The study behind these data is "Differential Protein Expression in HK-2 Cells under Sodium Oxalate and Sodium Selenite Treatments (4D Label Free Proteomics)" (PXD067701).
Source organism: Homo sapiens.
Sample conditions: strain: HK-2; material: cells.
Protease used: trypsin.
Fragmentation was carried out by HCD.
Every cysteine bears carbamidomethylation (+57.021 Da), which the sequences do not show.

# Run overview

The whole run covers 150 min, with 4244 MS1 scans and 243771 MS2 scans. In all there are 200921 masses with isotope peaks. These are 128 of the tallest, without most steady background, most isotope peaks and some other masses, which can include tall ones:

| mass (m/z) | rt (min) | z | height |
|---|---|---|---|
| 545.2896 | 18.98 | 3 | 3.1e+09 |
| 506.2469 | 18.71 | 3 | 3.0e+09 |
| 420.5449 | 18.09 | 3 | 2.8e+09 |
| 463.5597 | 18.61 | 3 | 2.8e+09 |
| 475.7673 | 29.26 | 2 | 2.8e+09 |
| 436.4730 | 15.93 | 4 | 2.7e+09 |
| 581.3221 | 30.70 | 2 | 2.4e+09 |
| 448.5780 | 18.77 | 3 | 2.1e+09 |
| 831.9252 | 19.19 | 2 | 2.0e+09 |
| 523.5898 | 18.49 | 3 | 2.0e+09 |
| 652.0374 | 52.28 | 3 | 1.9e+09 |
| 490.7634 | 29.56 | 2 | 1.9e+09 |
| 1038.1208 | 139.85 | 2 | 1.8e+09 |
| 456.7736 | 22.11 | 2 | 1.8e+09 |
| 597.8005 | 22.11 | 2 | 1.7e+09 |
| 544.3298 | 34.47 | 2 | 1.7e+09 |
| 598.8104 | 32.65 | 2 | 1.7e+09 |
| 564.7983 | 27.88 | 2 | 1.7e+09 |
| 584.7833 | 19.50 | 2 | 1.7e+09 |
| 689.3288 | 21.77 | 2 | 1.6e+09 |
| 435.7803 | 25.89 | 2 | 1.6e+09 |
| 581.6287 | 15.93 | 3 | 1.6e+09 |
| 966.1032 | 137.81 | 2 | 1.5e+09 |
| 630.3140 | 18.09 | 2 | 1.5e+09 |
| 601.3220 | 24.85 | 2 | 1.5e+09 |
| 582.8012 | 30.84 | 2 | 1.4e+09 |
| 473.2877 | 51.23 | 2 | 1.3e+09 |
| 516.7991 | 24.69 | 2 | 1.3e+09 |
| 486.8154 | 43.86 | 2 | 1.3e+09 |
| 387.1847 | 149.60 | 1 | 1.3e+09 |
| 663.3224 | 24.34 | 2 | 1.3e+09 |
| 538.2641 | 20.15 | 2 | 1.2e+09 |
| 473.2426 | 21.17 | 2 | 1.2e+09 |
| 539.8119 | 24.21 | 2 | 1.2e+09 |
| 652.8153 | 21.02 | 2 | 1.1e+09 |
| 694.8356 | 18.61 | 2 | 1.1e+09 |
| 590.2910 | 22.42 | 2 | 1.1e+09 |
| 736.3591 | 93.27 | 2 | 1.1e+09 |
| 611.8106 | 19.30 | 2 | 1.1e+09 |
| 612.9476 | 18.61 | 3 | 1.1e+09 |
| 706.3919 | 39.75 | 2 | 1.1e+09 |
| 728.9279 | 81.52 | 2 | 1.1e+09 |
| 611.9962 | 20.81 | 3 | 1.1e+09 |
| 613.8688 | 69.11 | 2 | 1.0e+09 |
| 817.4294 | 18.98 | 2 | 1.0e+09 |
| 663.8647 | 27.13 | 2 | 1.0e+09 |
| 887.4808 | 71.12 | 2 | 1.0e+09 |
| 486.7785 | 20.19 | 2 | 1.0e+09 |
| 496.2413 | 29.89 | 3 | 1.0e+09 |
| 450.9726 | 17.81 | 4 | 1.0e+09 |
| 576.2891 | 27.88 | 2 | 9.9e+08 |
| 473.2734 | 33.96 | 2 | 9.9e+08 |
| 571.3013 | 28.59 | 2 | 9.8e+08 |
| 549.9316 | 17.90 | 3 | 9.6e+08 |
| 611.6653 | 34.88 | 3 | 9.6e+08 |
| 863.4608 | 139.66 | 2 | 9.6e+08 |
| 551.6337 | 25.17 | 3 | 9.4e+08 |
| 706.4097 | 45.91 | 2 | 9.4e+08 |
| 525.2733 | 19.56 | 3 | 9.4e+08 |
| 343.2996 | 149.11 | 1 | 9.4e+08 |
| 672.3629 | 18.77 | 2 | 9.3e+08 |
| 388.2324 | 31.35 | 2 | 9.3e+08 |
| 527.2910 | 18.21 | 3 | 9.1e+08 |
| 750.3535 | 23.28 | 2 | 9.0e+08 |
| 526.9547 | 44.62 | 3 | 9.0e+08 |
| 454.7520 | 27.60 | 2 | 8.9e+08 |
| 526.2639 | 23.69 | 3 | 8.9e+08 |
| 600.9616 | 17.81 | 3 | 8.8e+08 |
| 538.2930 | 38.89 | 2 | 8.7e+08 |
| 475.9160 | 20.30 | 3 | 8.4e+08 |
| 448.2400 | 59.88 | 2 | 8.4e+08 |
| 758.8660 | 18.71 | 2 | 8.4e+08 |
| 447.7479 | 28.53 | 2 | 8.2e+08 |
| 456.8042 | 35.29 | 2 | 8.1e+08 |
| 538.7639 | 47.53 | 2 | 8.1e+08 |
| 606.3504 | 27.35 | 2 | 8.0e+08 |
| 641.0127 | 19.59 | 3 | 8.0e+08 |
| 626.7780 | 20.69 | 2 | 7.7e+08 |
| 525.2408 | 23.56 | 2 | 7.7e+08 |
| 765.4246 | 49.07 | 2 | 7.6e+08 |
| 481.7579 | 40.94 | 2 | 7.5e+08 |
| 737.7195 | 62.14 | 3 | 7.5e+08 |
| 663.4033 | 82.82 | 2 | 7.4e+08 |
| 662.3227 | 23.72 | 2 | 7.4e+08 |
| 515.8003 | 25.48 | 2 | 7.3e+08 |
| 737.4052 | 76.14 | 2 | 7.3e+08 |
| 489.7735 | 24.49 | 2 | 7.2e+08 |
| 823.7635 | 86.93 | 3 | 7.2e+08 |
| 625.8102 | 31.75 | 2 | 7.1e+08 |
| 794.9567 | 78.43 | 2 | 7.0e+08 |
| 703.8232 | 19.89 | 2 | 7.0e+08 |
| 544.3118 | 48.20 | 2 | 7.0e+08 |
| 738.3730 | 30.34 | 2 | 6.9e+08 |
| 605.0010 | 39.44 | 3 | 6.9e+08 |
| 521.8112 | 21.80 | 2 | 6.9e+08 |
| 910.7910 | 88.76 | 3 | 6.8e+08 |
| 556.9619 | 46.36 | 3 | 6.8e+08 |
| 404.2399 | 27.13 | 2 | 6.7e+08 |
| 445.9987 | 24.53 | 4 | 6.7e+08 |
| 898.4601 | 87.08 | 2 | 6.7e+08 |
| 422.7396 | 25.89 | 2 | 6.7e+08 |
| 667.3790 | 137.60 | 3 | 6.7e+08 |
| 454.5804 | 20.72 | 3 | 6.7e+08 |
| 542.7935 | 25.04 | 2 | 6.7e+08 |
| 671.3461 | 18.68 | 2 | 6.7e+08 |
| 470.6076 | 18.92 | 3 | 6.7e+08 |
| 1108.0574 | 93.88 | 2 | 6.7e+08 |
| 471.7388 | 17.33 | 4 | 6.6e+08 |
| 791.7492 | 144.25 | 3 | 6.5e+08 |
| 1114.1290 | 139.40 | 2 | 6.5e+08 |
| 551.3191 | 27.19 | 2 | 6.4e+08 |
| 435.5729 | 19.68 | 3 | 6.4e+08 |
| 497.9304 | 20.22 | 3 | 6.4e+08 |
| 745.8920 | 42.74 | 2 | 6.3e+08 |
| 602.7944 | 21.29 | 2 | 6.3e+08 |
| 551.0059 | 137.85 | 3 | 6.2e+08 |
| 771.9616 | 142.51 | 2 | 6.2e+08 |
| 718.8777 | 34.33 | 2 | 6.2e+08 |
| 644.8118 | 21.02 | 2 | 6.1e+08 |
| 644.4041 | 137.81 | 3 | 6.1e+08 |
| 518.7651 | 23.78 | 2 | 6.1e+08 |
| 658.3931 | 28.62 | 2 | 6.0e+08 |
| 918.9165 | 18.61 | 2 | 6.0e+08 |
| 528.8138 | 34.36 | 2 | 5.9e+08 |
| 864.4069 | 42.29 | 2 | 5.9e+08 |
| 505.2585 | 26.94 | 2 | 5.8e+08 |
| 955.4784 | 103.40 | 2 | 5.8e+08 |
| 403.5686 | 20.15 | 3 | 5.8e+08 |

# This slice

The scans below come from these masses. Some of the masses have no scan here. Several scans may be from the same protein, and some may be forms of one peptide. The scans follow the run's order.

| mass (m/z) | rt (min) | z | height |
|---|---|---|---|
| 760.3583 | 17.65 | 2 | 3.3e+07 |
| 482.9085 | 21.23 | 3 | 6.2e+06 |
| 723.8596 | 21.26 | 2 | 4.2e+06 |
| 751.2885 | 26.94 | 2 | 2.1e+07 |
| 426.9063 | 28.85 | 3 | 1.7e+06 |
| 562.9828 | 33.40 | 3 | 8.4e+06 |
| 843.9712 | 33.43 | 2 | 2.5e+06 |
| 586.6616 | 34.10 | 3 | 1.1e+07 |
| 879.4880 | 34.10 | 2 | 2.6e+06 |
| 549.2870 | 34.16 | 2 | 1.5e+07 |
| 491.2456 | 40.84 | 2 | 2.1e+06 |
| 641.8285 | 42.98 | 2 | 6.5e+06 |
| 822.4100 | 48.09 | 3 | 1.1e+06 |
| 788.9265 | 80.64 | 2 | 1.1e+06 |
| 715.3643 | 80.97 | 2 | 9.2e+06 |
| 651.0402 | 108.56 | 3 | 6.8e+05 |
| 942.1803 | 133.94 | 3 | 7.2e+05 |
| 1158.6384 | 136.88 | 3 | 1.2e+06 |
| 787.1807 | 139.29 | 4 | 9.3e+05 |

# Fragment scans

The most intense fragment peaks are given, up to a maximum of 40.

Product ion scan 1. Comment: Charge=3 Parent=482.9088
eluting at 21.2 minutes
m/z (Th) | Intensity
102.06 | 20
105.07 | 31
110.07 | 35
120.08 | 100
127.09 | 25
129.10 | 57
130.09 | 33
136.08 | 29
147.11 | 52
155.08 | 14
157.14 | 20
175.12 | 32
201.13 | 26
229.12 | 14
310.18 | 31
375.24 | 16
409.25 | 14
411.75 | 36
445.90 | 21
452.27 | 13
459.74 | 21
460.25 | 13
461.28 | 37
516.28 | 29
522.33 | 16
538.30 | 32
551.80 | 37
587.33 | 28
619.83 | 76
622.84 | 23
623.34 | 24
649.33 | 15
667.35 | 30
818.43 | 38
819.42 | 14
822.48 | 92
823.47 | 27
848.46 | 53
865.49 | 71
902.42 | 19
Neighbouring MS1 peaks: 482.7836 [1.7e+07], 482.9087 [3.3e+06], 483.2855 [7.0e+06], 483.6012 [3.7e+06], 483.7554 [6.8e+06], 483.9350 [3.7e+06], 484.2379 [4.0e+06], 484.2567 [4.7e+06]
Best match: SCALLDSSHSELK [50%]; alternatively DDYSTAQRVTYK [20%]
From: Protein PML (PML, P29590), if the peptide is right
Ion assignments under the best match: immonium E at 102.06; immonium H at 110.07; y1-H2O at 129.10; y1-NH3 at 130.09; y1 at 147.11; y8 at 902.42

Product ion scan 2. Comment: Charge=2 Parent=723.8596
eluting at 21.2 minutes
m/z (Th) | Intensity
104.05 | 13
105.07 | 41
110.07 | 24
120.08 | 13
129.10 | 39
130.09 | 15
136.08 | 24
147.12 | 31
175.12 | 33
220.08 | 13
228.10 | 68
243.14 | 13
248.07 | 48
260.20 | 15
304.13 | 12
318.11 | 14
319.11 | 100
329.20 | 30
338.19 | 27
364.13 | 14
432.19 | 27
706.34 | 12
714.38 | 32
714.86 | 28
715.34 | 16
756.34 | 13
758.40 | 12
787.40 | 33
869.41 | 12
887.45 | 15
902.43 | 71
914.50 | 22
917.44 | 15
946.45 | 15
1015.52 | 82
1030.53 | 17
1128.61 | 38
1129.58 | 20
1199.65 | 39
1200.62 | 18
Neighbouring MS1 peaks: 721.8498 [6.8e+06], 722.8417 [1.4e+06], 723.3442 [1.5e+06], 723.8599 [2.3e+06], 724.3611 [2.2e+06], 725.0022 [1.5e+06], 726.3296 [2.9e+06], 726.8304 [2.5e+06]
Best match: SCALLDSSHSELK [99%]
From: Protein PML (PML, P29590)
Ion assignments: immonium H at 110.07; y1-H2O at 129.10; y1-NH3 at 130.09; y1 at 147.12; a2 at 220.08; b2 at 248.07; y2 at 260.20; b3 at 319.11; b4 at 432.19; precursor-H2O 2+ at 714.86; precursor-NH3 2+ at 715.34; y7 at 787.40; y8 at 902.43; y9 at 1015.52; y10 at 1128.61; y11 at 1199.65

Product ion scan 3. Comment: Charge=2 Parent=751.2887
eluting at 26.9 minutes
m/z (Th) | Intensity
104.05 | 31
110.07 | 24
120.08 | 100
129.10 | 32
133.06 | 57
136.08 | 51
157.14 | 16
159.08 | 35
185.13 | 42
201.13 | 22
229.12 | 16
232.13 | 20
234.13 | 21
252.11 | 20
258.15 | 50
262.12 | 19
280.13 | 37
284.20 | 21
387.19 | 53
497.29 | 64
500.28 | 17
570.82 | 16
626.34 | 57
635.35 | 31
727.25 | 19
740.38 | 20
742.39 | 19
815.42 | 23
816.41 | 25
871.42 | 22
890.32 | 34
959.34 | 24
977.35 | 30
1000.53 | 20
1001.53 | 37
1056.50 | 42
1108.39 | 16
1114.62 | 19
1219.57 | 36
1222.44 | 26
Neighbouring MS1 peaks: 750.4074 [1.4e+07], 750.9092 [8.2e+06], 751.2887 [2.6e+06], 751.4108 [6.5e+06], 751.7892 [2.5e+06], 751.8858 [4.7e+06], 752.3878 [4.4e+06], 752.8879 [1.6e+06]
Best match: GGHMDDGGYSMNFN [99%]
From: RNA-binding motif protein, X chromosome (RBMX, P38159) (or a close relative)
Ion assignments: immonium M at 104.05; immonium H at 110.07; immonium F at 120.08; y1 at 133.06; immonium Y at 136.08; b3 at 252.11; y2-H2O at 262.12; y2 at 280.13; b8 at 727.25; b9 at 890.32; b10-H2O at 959.34; b10 at 977.35; b11 at 1108.39; b12 at 1222.44

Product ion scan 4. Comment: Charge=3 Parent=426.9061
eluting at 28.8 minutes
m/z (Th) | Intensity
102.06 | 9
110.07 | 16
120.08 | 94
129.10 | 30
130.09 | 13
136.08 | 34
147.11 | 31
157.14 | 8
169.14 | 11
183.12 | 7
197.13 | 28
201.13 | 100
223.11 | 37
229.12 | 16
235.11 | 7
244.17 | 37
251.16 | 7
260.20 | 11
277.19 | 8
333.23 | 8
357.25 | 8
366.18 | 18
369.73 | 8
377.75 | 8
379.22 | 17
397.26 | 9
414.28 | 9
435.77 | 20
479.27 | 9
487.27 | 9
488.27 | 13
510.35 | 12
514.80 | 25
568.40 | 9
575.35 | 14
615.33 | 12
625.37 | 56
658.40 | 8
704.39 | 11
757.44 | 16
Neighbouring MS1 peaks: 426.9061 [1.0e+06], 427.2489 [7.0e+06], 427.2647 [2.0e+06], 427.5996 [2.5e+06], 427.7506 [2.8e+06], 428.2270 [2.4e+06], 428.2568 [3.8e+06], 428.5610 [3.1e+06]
Best match: SYFVRPDLGPK [65%]
From: Lysine-specific demethylase 3B (KDM3B, Q7LBC6), if the peptide is right
Ion assignments: immonium F at 120.08; y1-H2O at 129.10; y1-NH3 at 130.09; immonium Y at 136.08; y1 at 147.11; a2 at 223.11; y2 at 244.17; y4 at 414.28; y9 2+ at 514.80

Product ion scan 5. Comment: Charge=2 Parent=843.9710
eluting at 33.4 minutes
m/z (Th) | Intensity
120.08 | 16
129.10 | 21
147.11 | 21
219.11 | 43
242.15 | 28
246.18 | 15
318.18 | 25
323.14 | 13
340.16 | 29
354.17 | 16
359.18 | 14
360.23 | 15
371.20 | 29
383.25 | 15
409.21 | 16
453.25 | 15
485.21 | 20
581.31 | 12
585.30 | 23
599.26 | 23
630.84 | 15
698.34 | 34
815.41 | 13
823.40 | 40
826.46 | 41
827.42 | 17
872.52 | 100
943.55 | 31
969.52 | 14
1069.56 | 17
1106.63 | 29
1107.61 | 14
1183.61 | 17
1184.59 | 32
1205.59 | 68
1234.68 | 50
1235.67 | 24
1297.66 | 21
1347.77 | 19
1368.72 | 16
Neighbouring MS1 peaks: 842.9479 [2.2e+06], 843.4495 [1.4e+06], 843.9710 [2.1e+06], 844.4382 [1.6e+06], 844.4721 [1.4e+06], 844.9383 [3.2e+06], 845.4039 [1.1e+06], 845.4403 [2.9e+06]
Best match: NPQLGAYAPPPHVIGR [90%]
From: Apolipoprotein L2 (APOL2, Q9BQE5)
Ion assignments: int LGA at 242.15; b3-NH3 at 323.14; b3 at 340.16; b4 at 453.25; b6 at 581.31; b8 at 815.41; y8 at 872.52; y9 at 943.55; y10 at 1106.63; y12 at 1234.68; y13 at 1347.77

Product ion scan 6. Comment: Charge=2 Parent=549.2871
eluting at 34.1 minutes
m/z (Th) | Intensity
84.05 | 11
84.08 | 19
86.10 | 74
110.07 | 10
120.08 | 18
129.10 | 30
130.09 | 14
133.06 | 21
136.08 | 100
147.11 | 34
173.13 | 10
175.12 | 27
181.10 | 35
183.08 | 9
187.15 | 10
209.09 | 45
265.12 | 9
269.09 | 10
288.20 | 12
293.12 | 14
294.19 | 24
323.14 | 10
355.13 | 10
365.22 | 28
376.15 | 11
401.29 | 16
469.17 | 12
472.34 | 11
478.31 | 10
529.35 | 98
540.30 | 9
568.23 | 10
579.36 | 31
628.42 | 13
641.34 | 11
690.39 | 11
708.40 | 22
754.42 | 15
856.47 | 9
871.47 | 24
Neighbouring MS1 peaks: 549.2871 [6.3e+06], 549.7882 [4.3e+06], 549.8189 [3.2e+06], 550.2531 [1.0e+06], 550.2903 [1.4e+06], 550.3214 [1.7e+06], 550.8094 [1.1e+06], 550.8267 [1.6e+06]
Best match: EPYETIAFK [99%]
From: Splicing factor 3A subunit 2 (SF3A2, Q15428)
Ion assignments: immonium E-H2O at 84.05; immonium K-NH3 at 84.08; immonium L/I at 86.10; immonium F at 120.08; y1-H2O at 129.10; y1-NH3 at 130.09; immonium Y at 136.08; y1 at 147.11; b2-H2O at 209.09; int YE-CO at 265.12; int YE at 293.12; y2 at 294.19; y3 at 365.22; y4 at 478.31; y5 at 579.36; y6-H2O at 690.39; y6 at 708.40; y7 at 871.47

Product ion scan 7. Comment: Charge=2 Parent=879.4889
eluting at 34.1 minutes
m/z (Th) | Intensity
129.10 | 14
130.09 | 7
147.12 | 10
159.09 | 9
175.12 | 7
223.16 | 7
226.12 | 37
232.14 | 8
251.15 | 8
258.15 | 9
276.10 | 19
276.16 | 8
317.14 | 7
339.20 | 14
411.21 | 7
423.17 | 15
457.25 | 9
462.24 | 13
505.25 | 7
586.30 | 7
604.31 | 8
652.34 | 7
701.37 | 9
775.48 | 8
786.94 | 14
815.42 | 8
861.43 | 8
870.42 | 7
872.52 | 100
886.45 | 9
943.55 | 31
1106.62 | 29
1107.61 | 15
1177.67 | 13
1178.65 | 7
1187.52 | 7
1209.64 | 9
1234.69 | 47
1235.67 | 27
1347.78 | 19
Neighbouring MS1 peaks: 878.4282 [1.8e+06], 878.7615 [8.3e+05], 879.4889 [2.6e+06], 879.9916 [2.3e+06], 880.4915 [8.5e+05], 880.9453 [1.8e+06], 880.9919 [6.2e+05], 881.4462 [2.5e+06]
Against scan 5, the neutral mass is about 71.04 Da heavier. Recurring here: that scan's y8, y9, y10, y12 and y13. Shifted by that mass: that scan's b3 to 411.21 (b4 here), b6 to 652.34 (b7 here), b8 to 886.45 (b9 here).
Best match: ANPQLGAYAPPPHVIGR [99%]
From: Apolipoprotein L2 (APOL2, Q9BQE5)
Ion assignments: y1 at 175.12; int PQ at 226.12; y2 at 232.14; int PQL at 339.20; b4 at 411.21; b7 at 652.34; y15 2+ at 786.94; b8 at 815.42; y8 at 872.52; b9 at 886.45; y9 at 943.55; y10 at 1106.62; y11 at 1177.67; y12 at 1234.69; y13 at 1347.78

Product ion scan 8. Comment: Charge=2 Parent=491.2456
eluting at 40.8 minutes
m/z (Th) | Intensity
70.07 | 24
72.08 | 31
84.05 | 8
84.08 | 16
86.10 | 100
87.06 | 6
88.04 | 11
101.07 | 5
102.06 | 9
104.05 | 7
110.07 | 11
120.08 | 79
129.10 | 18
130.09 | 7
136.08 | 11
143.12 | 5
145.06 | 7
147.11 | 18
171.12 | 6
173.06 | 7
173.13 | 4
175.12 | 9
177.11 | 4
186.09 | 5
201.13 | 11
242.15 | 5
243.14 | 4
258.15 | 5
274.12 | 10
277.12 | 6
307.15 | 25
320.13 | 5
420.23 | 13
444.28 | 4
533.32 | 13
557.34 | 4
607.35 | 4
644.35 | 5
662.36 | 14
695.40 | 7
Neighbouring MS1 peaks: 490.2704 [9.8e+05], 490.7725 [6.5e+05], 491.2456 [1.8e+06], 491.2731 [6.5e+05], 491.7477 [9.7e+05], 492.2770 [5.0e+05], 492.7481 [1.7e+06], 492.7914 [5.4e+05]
Best match: DGFEIICK [99%]
From: Lysine-specific demethylase 3B (KDM3B, Q7LBC6)
Ion assignments: immonium E-H2O at 84.05; immonium K-NH3 at 84.08; immonium L/I at 86.10; a1 at 88.04; immonium E at 102.06; immonium F at 120.08; y1-H2O at 129.10; y1-NH3 at 130.09; a2 at 145.06; y1 at 147.11; b2 at 173.06; int EI at 243.14; int IC at 274.12; int FE at 277.12; y2 at 307.15; b3 at 320.13; y3 at 420.23; y4 at 533.32; y5-H2O at 644.35; y5 at 662.36

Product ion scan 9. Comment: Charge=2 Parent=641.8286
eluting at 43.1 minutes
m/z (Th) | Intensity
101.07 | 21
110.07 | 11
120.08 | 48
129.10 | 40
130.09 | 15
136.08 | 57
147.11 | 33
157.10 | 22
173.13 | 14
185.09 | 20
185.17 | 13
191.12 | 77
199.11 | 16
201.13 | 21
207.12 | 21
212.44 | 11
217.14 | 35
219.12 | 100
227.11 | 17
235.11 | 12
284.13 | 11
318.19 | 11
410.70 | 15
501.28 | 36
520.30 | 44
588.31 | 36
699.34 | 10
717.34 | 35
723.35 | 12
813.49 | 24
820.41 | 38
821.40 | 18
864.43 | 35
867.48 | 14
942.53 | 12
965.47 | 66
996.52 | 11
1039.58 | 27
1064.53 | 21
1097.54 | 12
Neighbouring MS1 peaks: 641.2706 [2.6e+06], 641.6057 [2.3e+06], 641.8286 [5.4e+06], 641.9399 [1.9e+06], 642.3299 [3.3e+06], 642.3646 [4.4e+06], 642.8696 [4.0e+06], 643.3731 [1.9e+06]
Best match: AFVTFESPADAK [99%]
From: RNA-binding motif protein, X chromosome (RBMX, P38159) (or a close relative)
Ion assignments: immonium F at 120.08; y1-H2O at 129.10; y1-NH3 at 130.09; y1 at 147.11; int SP-CO at 157.10; int SP at 185.09; a2 at 191.12; y2-NH3 at 201.13; b2 at 219.12; int PAD at 284.13; b3 at 318.19; y5 at 501.28; y6 at 588.31; y7-H2O at 699.34; y7 at 717.34; y8 at 864.43; y9 at 965.47; y10 at 1064.53

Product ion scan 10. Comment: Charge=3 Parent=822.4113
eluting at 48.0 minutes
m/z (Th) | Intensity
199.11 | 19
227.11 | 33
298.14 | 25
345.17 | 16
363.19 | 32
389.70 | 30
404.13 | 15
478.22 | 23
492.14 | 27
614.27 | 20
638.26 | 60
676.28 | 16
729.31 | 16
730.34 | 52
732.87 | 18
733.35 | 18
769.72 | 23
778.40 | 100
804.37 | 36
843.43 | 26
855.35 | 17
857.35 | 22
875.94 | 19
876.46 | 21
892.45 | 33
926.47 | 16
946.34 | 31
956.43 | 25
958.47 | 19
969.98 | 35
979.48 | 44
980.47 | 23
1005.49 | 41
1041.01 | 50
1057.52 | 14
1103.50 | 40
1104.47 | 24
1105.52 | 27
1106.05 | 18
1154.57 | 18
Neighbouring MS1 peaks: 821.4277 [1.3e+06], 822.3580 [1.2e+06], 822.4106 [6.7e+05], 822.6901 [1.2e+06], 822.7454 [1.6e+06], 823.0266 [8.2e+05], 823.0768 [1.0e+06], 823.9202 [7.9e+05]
Best match: ASPEAASTPRDPIDVDLPEEAER [90%]
From: Protein PML (PML, P29590)
Ion assignments: int PEA at 298.14; b7 at 614.27; y6 at 730.34; y7 at 843.43; y15 2+ at 875.94; y16 2+ at 926.47; y8 at 958.47; y17 2+ at 969.98; y18 2+ at 1005.49; y19 2+ at 1041.01; y9 at 1057.52; y20 2+ at 1105.52

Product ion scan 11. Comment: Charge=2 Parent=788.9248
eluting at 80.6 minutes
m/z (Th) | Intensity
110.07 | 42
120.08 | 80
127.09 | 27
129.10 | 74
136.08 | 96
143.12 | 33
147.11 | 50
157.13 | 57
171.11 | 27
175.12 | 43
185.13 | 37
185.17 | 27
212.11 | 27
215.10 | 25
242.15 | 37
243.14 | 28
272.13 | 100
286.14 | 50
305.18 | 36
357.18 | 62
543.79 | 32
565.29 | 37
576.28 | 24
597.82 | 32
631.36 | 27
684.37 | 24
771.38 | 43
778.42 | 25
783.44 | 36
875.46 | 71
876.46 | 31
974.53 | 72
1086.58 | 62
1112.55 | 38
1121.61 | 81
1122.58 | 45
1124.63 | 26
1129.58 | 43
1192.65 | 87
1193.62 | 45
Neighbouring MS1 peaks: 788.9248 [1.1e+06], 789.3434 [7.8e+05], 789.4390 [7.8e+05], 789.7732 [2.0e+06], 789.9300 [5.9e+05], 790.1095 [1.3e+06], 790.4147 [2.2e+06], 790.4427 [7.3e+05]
Best match: VDGLAFVNEDIVASK [90%]
From: Leucine-rich repeat and WD repeat-containing protein 1 (LRWD1, Q9UFC0)
Ion assignments: immonium F at 120.08; y1-H2O at 129.10; y1 at 147.11; b2 at 215.10; int GLA at 242.15; b3 at 272.13; int DGL at 286.14; y3 at 305.18; int DGLA at 357.18; b7-H2O at 684.37; y9 at 974.53

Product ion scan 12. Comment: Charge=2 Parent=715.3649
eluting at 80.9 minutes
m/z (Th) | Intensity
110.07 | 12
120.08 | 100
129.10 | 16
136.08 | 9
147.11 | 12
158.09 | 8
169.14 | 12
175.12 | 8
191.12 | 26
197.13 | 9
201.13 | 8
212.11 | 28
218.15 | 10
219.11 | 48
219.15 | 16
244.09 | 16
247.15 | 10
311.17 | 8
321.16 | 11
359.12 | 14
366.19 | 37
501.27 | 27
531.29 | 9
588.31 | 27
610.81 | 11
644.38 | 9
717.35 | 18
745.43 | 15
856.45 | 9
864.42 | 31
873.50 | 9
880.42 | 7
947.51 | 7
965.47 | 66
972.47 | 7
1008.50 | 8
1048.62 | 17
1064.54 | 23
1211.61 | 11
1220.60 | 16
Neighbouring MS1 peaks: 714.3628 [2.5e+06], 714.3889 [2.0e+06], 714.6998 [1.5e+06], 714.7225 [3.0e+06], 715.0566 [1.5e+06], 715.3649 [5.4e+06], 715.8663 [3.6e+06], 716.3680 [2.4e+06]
Relative to scan 9, the neutral mass is about 147.07 Da heavier. The peaks in common include scan 9's y1, y5, y6, y7, y8, y9 and y10. Shifted by that mass: that scan's b2 to 366.19 (b3 here).
Best match: FAFVTFESPADAK [99%]
From: RNA-binding motif protein, X chromosome (RBMX, P38159) (or a close relative)
Ion assignments: immonium F at 120.08; y1-H2O at 129.10; y1 at 147.11; a2 at 191.12; y2-NH3 at 201.13; y2 at 218.15; b2 at 219.11; int FV-CO at 219.15; int FV at 247.15; b3 at 366.19; y5 at 501.27; y6 at 588.31; y7 at 717.35; y8 at 864.42; y9 at 965.47; b9-H2O at 1008.50; y10 at 1064.54; y11 at 1211.61

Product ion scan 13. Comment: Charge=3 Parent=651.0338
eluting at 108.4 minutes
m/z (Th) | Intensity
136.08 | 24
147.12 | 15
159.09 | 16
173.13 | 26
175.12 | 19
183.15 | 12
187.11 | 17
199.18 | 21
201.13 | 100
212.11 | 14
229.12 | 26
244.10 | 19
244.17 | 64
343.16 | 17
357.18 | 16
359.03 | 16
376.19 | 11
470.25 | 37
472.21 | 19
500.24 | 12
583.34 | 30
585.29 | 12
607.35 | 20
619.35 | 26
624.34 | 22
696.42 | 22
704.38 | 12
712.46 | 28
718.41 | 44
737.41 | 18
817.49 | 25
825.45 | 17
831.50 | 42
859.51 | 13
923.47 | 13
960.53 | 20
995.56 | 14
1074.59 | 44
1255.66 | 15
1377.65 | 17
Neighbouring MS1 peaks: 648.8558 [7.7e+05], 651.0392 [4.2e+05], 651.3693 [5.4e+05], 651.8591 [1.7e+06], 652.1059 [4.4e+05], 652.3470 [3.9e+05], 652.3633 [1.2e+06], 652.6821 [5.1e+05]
Best match: LLALHNVSFMELLSAHR [90%]
From: Protein PML (PML, P29590)
Ion assignments: y1 at 175.12; a2 at 199.18; y4 at 470.25; y5 at 583.34; y6 at 696.42; y7 at 825.45; b9 at 995.56; b11 at 1255.66

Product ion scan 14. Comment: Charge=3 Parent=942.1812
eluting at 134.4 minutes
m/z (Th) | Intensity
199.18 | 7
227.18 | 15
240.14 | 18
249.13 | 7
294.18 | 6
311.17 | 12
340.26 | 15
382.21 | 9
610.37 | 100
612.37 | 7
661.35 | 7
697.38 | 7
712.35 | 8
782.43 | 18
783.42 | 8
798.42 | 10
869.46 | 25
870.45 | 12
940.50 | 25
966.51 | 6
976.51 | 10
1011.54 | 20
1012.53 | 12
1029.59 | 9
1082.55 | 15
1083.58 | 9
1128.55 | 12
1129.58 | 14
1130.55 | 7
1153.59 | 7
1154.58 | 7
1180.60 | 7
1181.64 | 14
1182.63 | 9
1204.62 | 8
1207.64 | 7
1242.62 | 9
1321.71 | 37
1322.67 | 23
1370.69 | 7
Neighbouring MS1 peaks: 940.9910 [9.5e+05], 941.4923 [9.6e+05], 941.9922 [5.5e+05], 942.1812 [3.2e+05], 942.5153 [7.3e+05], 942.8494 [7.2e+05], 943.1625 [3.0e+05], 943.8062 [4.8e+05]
Best match: LLLLFADTAASASASAPAAAAASGDPGPALR [90%]
From: Lysine-specific demethylase 3B (KDM3B, Q7LBC6)
Ion assignments: a2 at 199.18; b2 at 227.18; int APA at 240.14; int APAA at 311.17; b3 at 340.26; int PAAAA at 382.21; y6 at 610.37; y15 2+ at 661.35; y8 at 782.43; y9 at 869.46; y10 at 940.50; y11 at 1011.54; b10 at 1029.59; y12 at 1082.55; y13 at 1153.59; y15 at 1321.71

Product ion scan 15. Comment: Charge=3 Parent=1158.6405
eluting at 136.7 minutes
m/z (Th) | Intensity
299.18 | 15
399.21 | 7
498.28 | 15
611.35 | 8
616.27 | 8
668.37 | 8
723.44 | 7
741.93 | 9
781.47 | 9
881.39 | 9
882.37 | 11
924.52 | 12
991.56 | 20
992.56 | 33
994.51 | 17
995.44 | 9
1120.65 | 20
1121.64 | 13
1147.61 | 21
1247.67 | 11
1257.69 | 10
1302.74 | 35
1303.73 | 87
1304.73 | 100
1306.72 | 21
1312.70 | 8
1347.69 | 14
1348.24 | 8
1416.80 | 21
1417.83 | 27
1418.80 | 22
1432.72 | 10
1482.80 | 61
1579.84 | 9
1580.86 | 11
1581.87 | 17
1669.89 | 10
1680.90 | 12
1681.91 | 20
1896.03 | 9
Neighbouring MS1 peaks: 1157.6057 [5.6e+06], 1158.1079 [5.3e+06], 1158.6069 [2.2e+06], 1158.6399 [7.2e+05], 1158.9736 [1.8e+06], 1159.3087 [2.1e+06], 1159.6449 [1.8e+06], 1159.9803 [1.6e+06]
Best match: AQVQALGLAEAQPMAVVQSVPGAHPVPVYAFSIK [90%]
From: Protein PML (PML, P29590)
Ion assignments: b3 at 299.18; b5 at 498.28; b6 at 611.35; b7 at 668.37; b8 at 781.47; y8 at 924.52; y10 at 1120.65; y22 2+ at 1147.61; y11 at 1257.69; y14 at 1482.80; y31-NH3 2+ at 1579.84; y15 at 1581.87; y18 at 1896.03

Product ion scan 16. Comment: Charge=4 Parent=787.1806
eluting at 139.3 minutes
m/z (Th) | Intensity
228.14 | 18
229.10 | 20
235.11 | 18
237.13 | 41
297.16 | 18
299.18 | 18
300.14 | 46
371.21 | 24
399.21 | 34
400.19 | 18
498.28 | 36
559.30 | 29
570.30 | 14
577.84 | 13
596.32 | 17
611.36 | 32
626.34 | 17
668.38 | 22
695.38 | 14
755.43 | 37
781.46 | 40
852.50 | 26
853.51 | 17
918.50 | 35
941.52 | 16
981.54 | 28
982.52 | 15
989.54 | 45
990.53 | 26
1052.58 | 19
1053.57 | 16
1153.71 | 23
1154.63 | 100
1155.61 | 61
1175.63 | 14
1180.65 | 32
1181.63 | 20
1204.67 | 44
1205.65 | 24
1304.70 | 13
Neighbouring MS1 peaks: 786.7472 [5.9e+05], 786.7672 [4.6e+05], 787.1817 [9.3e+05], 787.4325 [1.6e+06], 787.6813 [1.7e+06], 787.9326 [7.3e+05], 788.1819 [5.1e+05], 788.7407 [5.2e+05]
Compared with scan 15, the neutral mass is about 328.21 Da lighter. The peaks in common include that scan's b3, b5, b7 and b8. Shifted by that mass: scan 15's y8 to 596.32 (y5 here).
Best match: AQVQALGLAEAQPMAVVQSVPGAHPVPVYAF [90%]
From: Protein PML (PML, P29590)
Ion assignments: y2 at 237.13; int AQP at 297.16; b3 at 299.18; int PMA at 300.14; int PMAV at 399.21; y3 at 400.19; b5 at 498.28; int PGAHPV at 559.30; y5 at 596.32; b6 at 611.36; int PMAVVQ at 626.34; b7 at 668.38; y6 at 695.38; b8 at 781.46; b9 at 852.50; b10 at 981.54; b11 at 1052.58; y11 at 1154.63; b12 at 1180.65

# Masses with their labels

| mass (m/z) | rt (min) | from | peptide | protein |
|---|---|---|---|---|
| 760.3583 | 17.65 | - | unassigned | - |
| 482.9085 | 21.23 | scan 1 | SCALLDSSHSELK (uncertain) | PML, if the peptide is right |
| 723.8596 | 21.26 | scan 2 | SCALLDSSHSELK | PML |
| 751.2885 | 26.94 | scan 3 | GGHMDDGGYSMNFN | RBMX (or a close relative) |
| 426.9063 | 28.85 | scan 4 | SYFVRPDLGPK (uncertain) | KDM3B, if the peptide is right |
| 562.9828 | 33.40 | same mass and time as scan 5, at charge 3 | NPQLGAYAPPPHVIGR | APOL2 |
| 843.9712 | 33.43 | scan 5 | NPQLGAYAPPPHVIGR | APOL2 |
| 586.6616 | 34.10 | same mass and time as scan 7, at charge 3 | ANPQLGAYAPPPHVIGR | APOL2 |
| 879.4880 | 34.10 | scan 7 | ANPQLGAYAPPPHVIGR | APOL2 |
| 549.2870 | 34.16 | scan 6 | EPYETIAFK | SF3A2 |
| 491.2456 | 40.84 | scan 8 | DGFEIICK | KDM3B |
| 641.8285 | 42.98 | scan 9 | AFVTFESPADAK | RBMX (or a close relative) |
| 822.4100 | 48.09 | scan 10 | ASPEAASTPRDPIDVDLPEEAER | PML |
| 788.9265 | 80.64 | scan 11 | VDGLAFVNEDIVASK | LRWD1 |
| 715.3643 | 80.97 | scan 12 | FAFVTFESPADAK | RBMX (or a close relative) |
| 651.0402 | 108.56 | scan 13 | LLALHNVSFMELLSAHR | PML |
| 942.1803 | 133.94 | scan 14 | LLLLFADTAASASASAPAAAAASGDPGPALR | KDM3B |
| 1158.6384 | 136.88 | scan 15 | AQVQALGLAEAQPMAVVQSVPGAHPVPVYAFSIK | PML |
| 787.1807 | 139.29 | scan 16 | AQVQALGLAEAQPMAVVQSVPGAHPVPVYAF | PML |

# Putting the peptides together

- Scans 2, 10, 13, 15 and 16: 5 peptides of Protein PML (PML, P29590). These scans cover residues 214-226, 402-424, 427-460 and 797-813 of its 882 residues. Scan 1 may belong here too.
- Scans 3, 9 and 12: 3 peptides of RNA-binding motif protein, X chromosome (RBMX, P38159). These scans cover residues 51-63 and 126-139 of its 391 residues. Each could also come from a close relative.
- Scans 5 and 7: 2 peptides of Apolipoprotein L2 (APOL2, Q9BQE5). These scans cover residues 232-248 of its 337 residues.
- Scans 8 and 14: 2 peptides of Lysine-specific demethylase 3B (KDM3B, Q7LBC6). These scans cover residues 13-43 and 1464-1471 of its 1761 residues. Scan 4 may belong here too.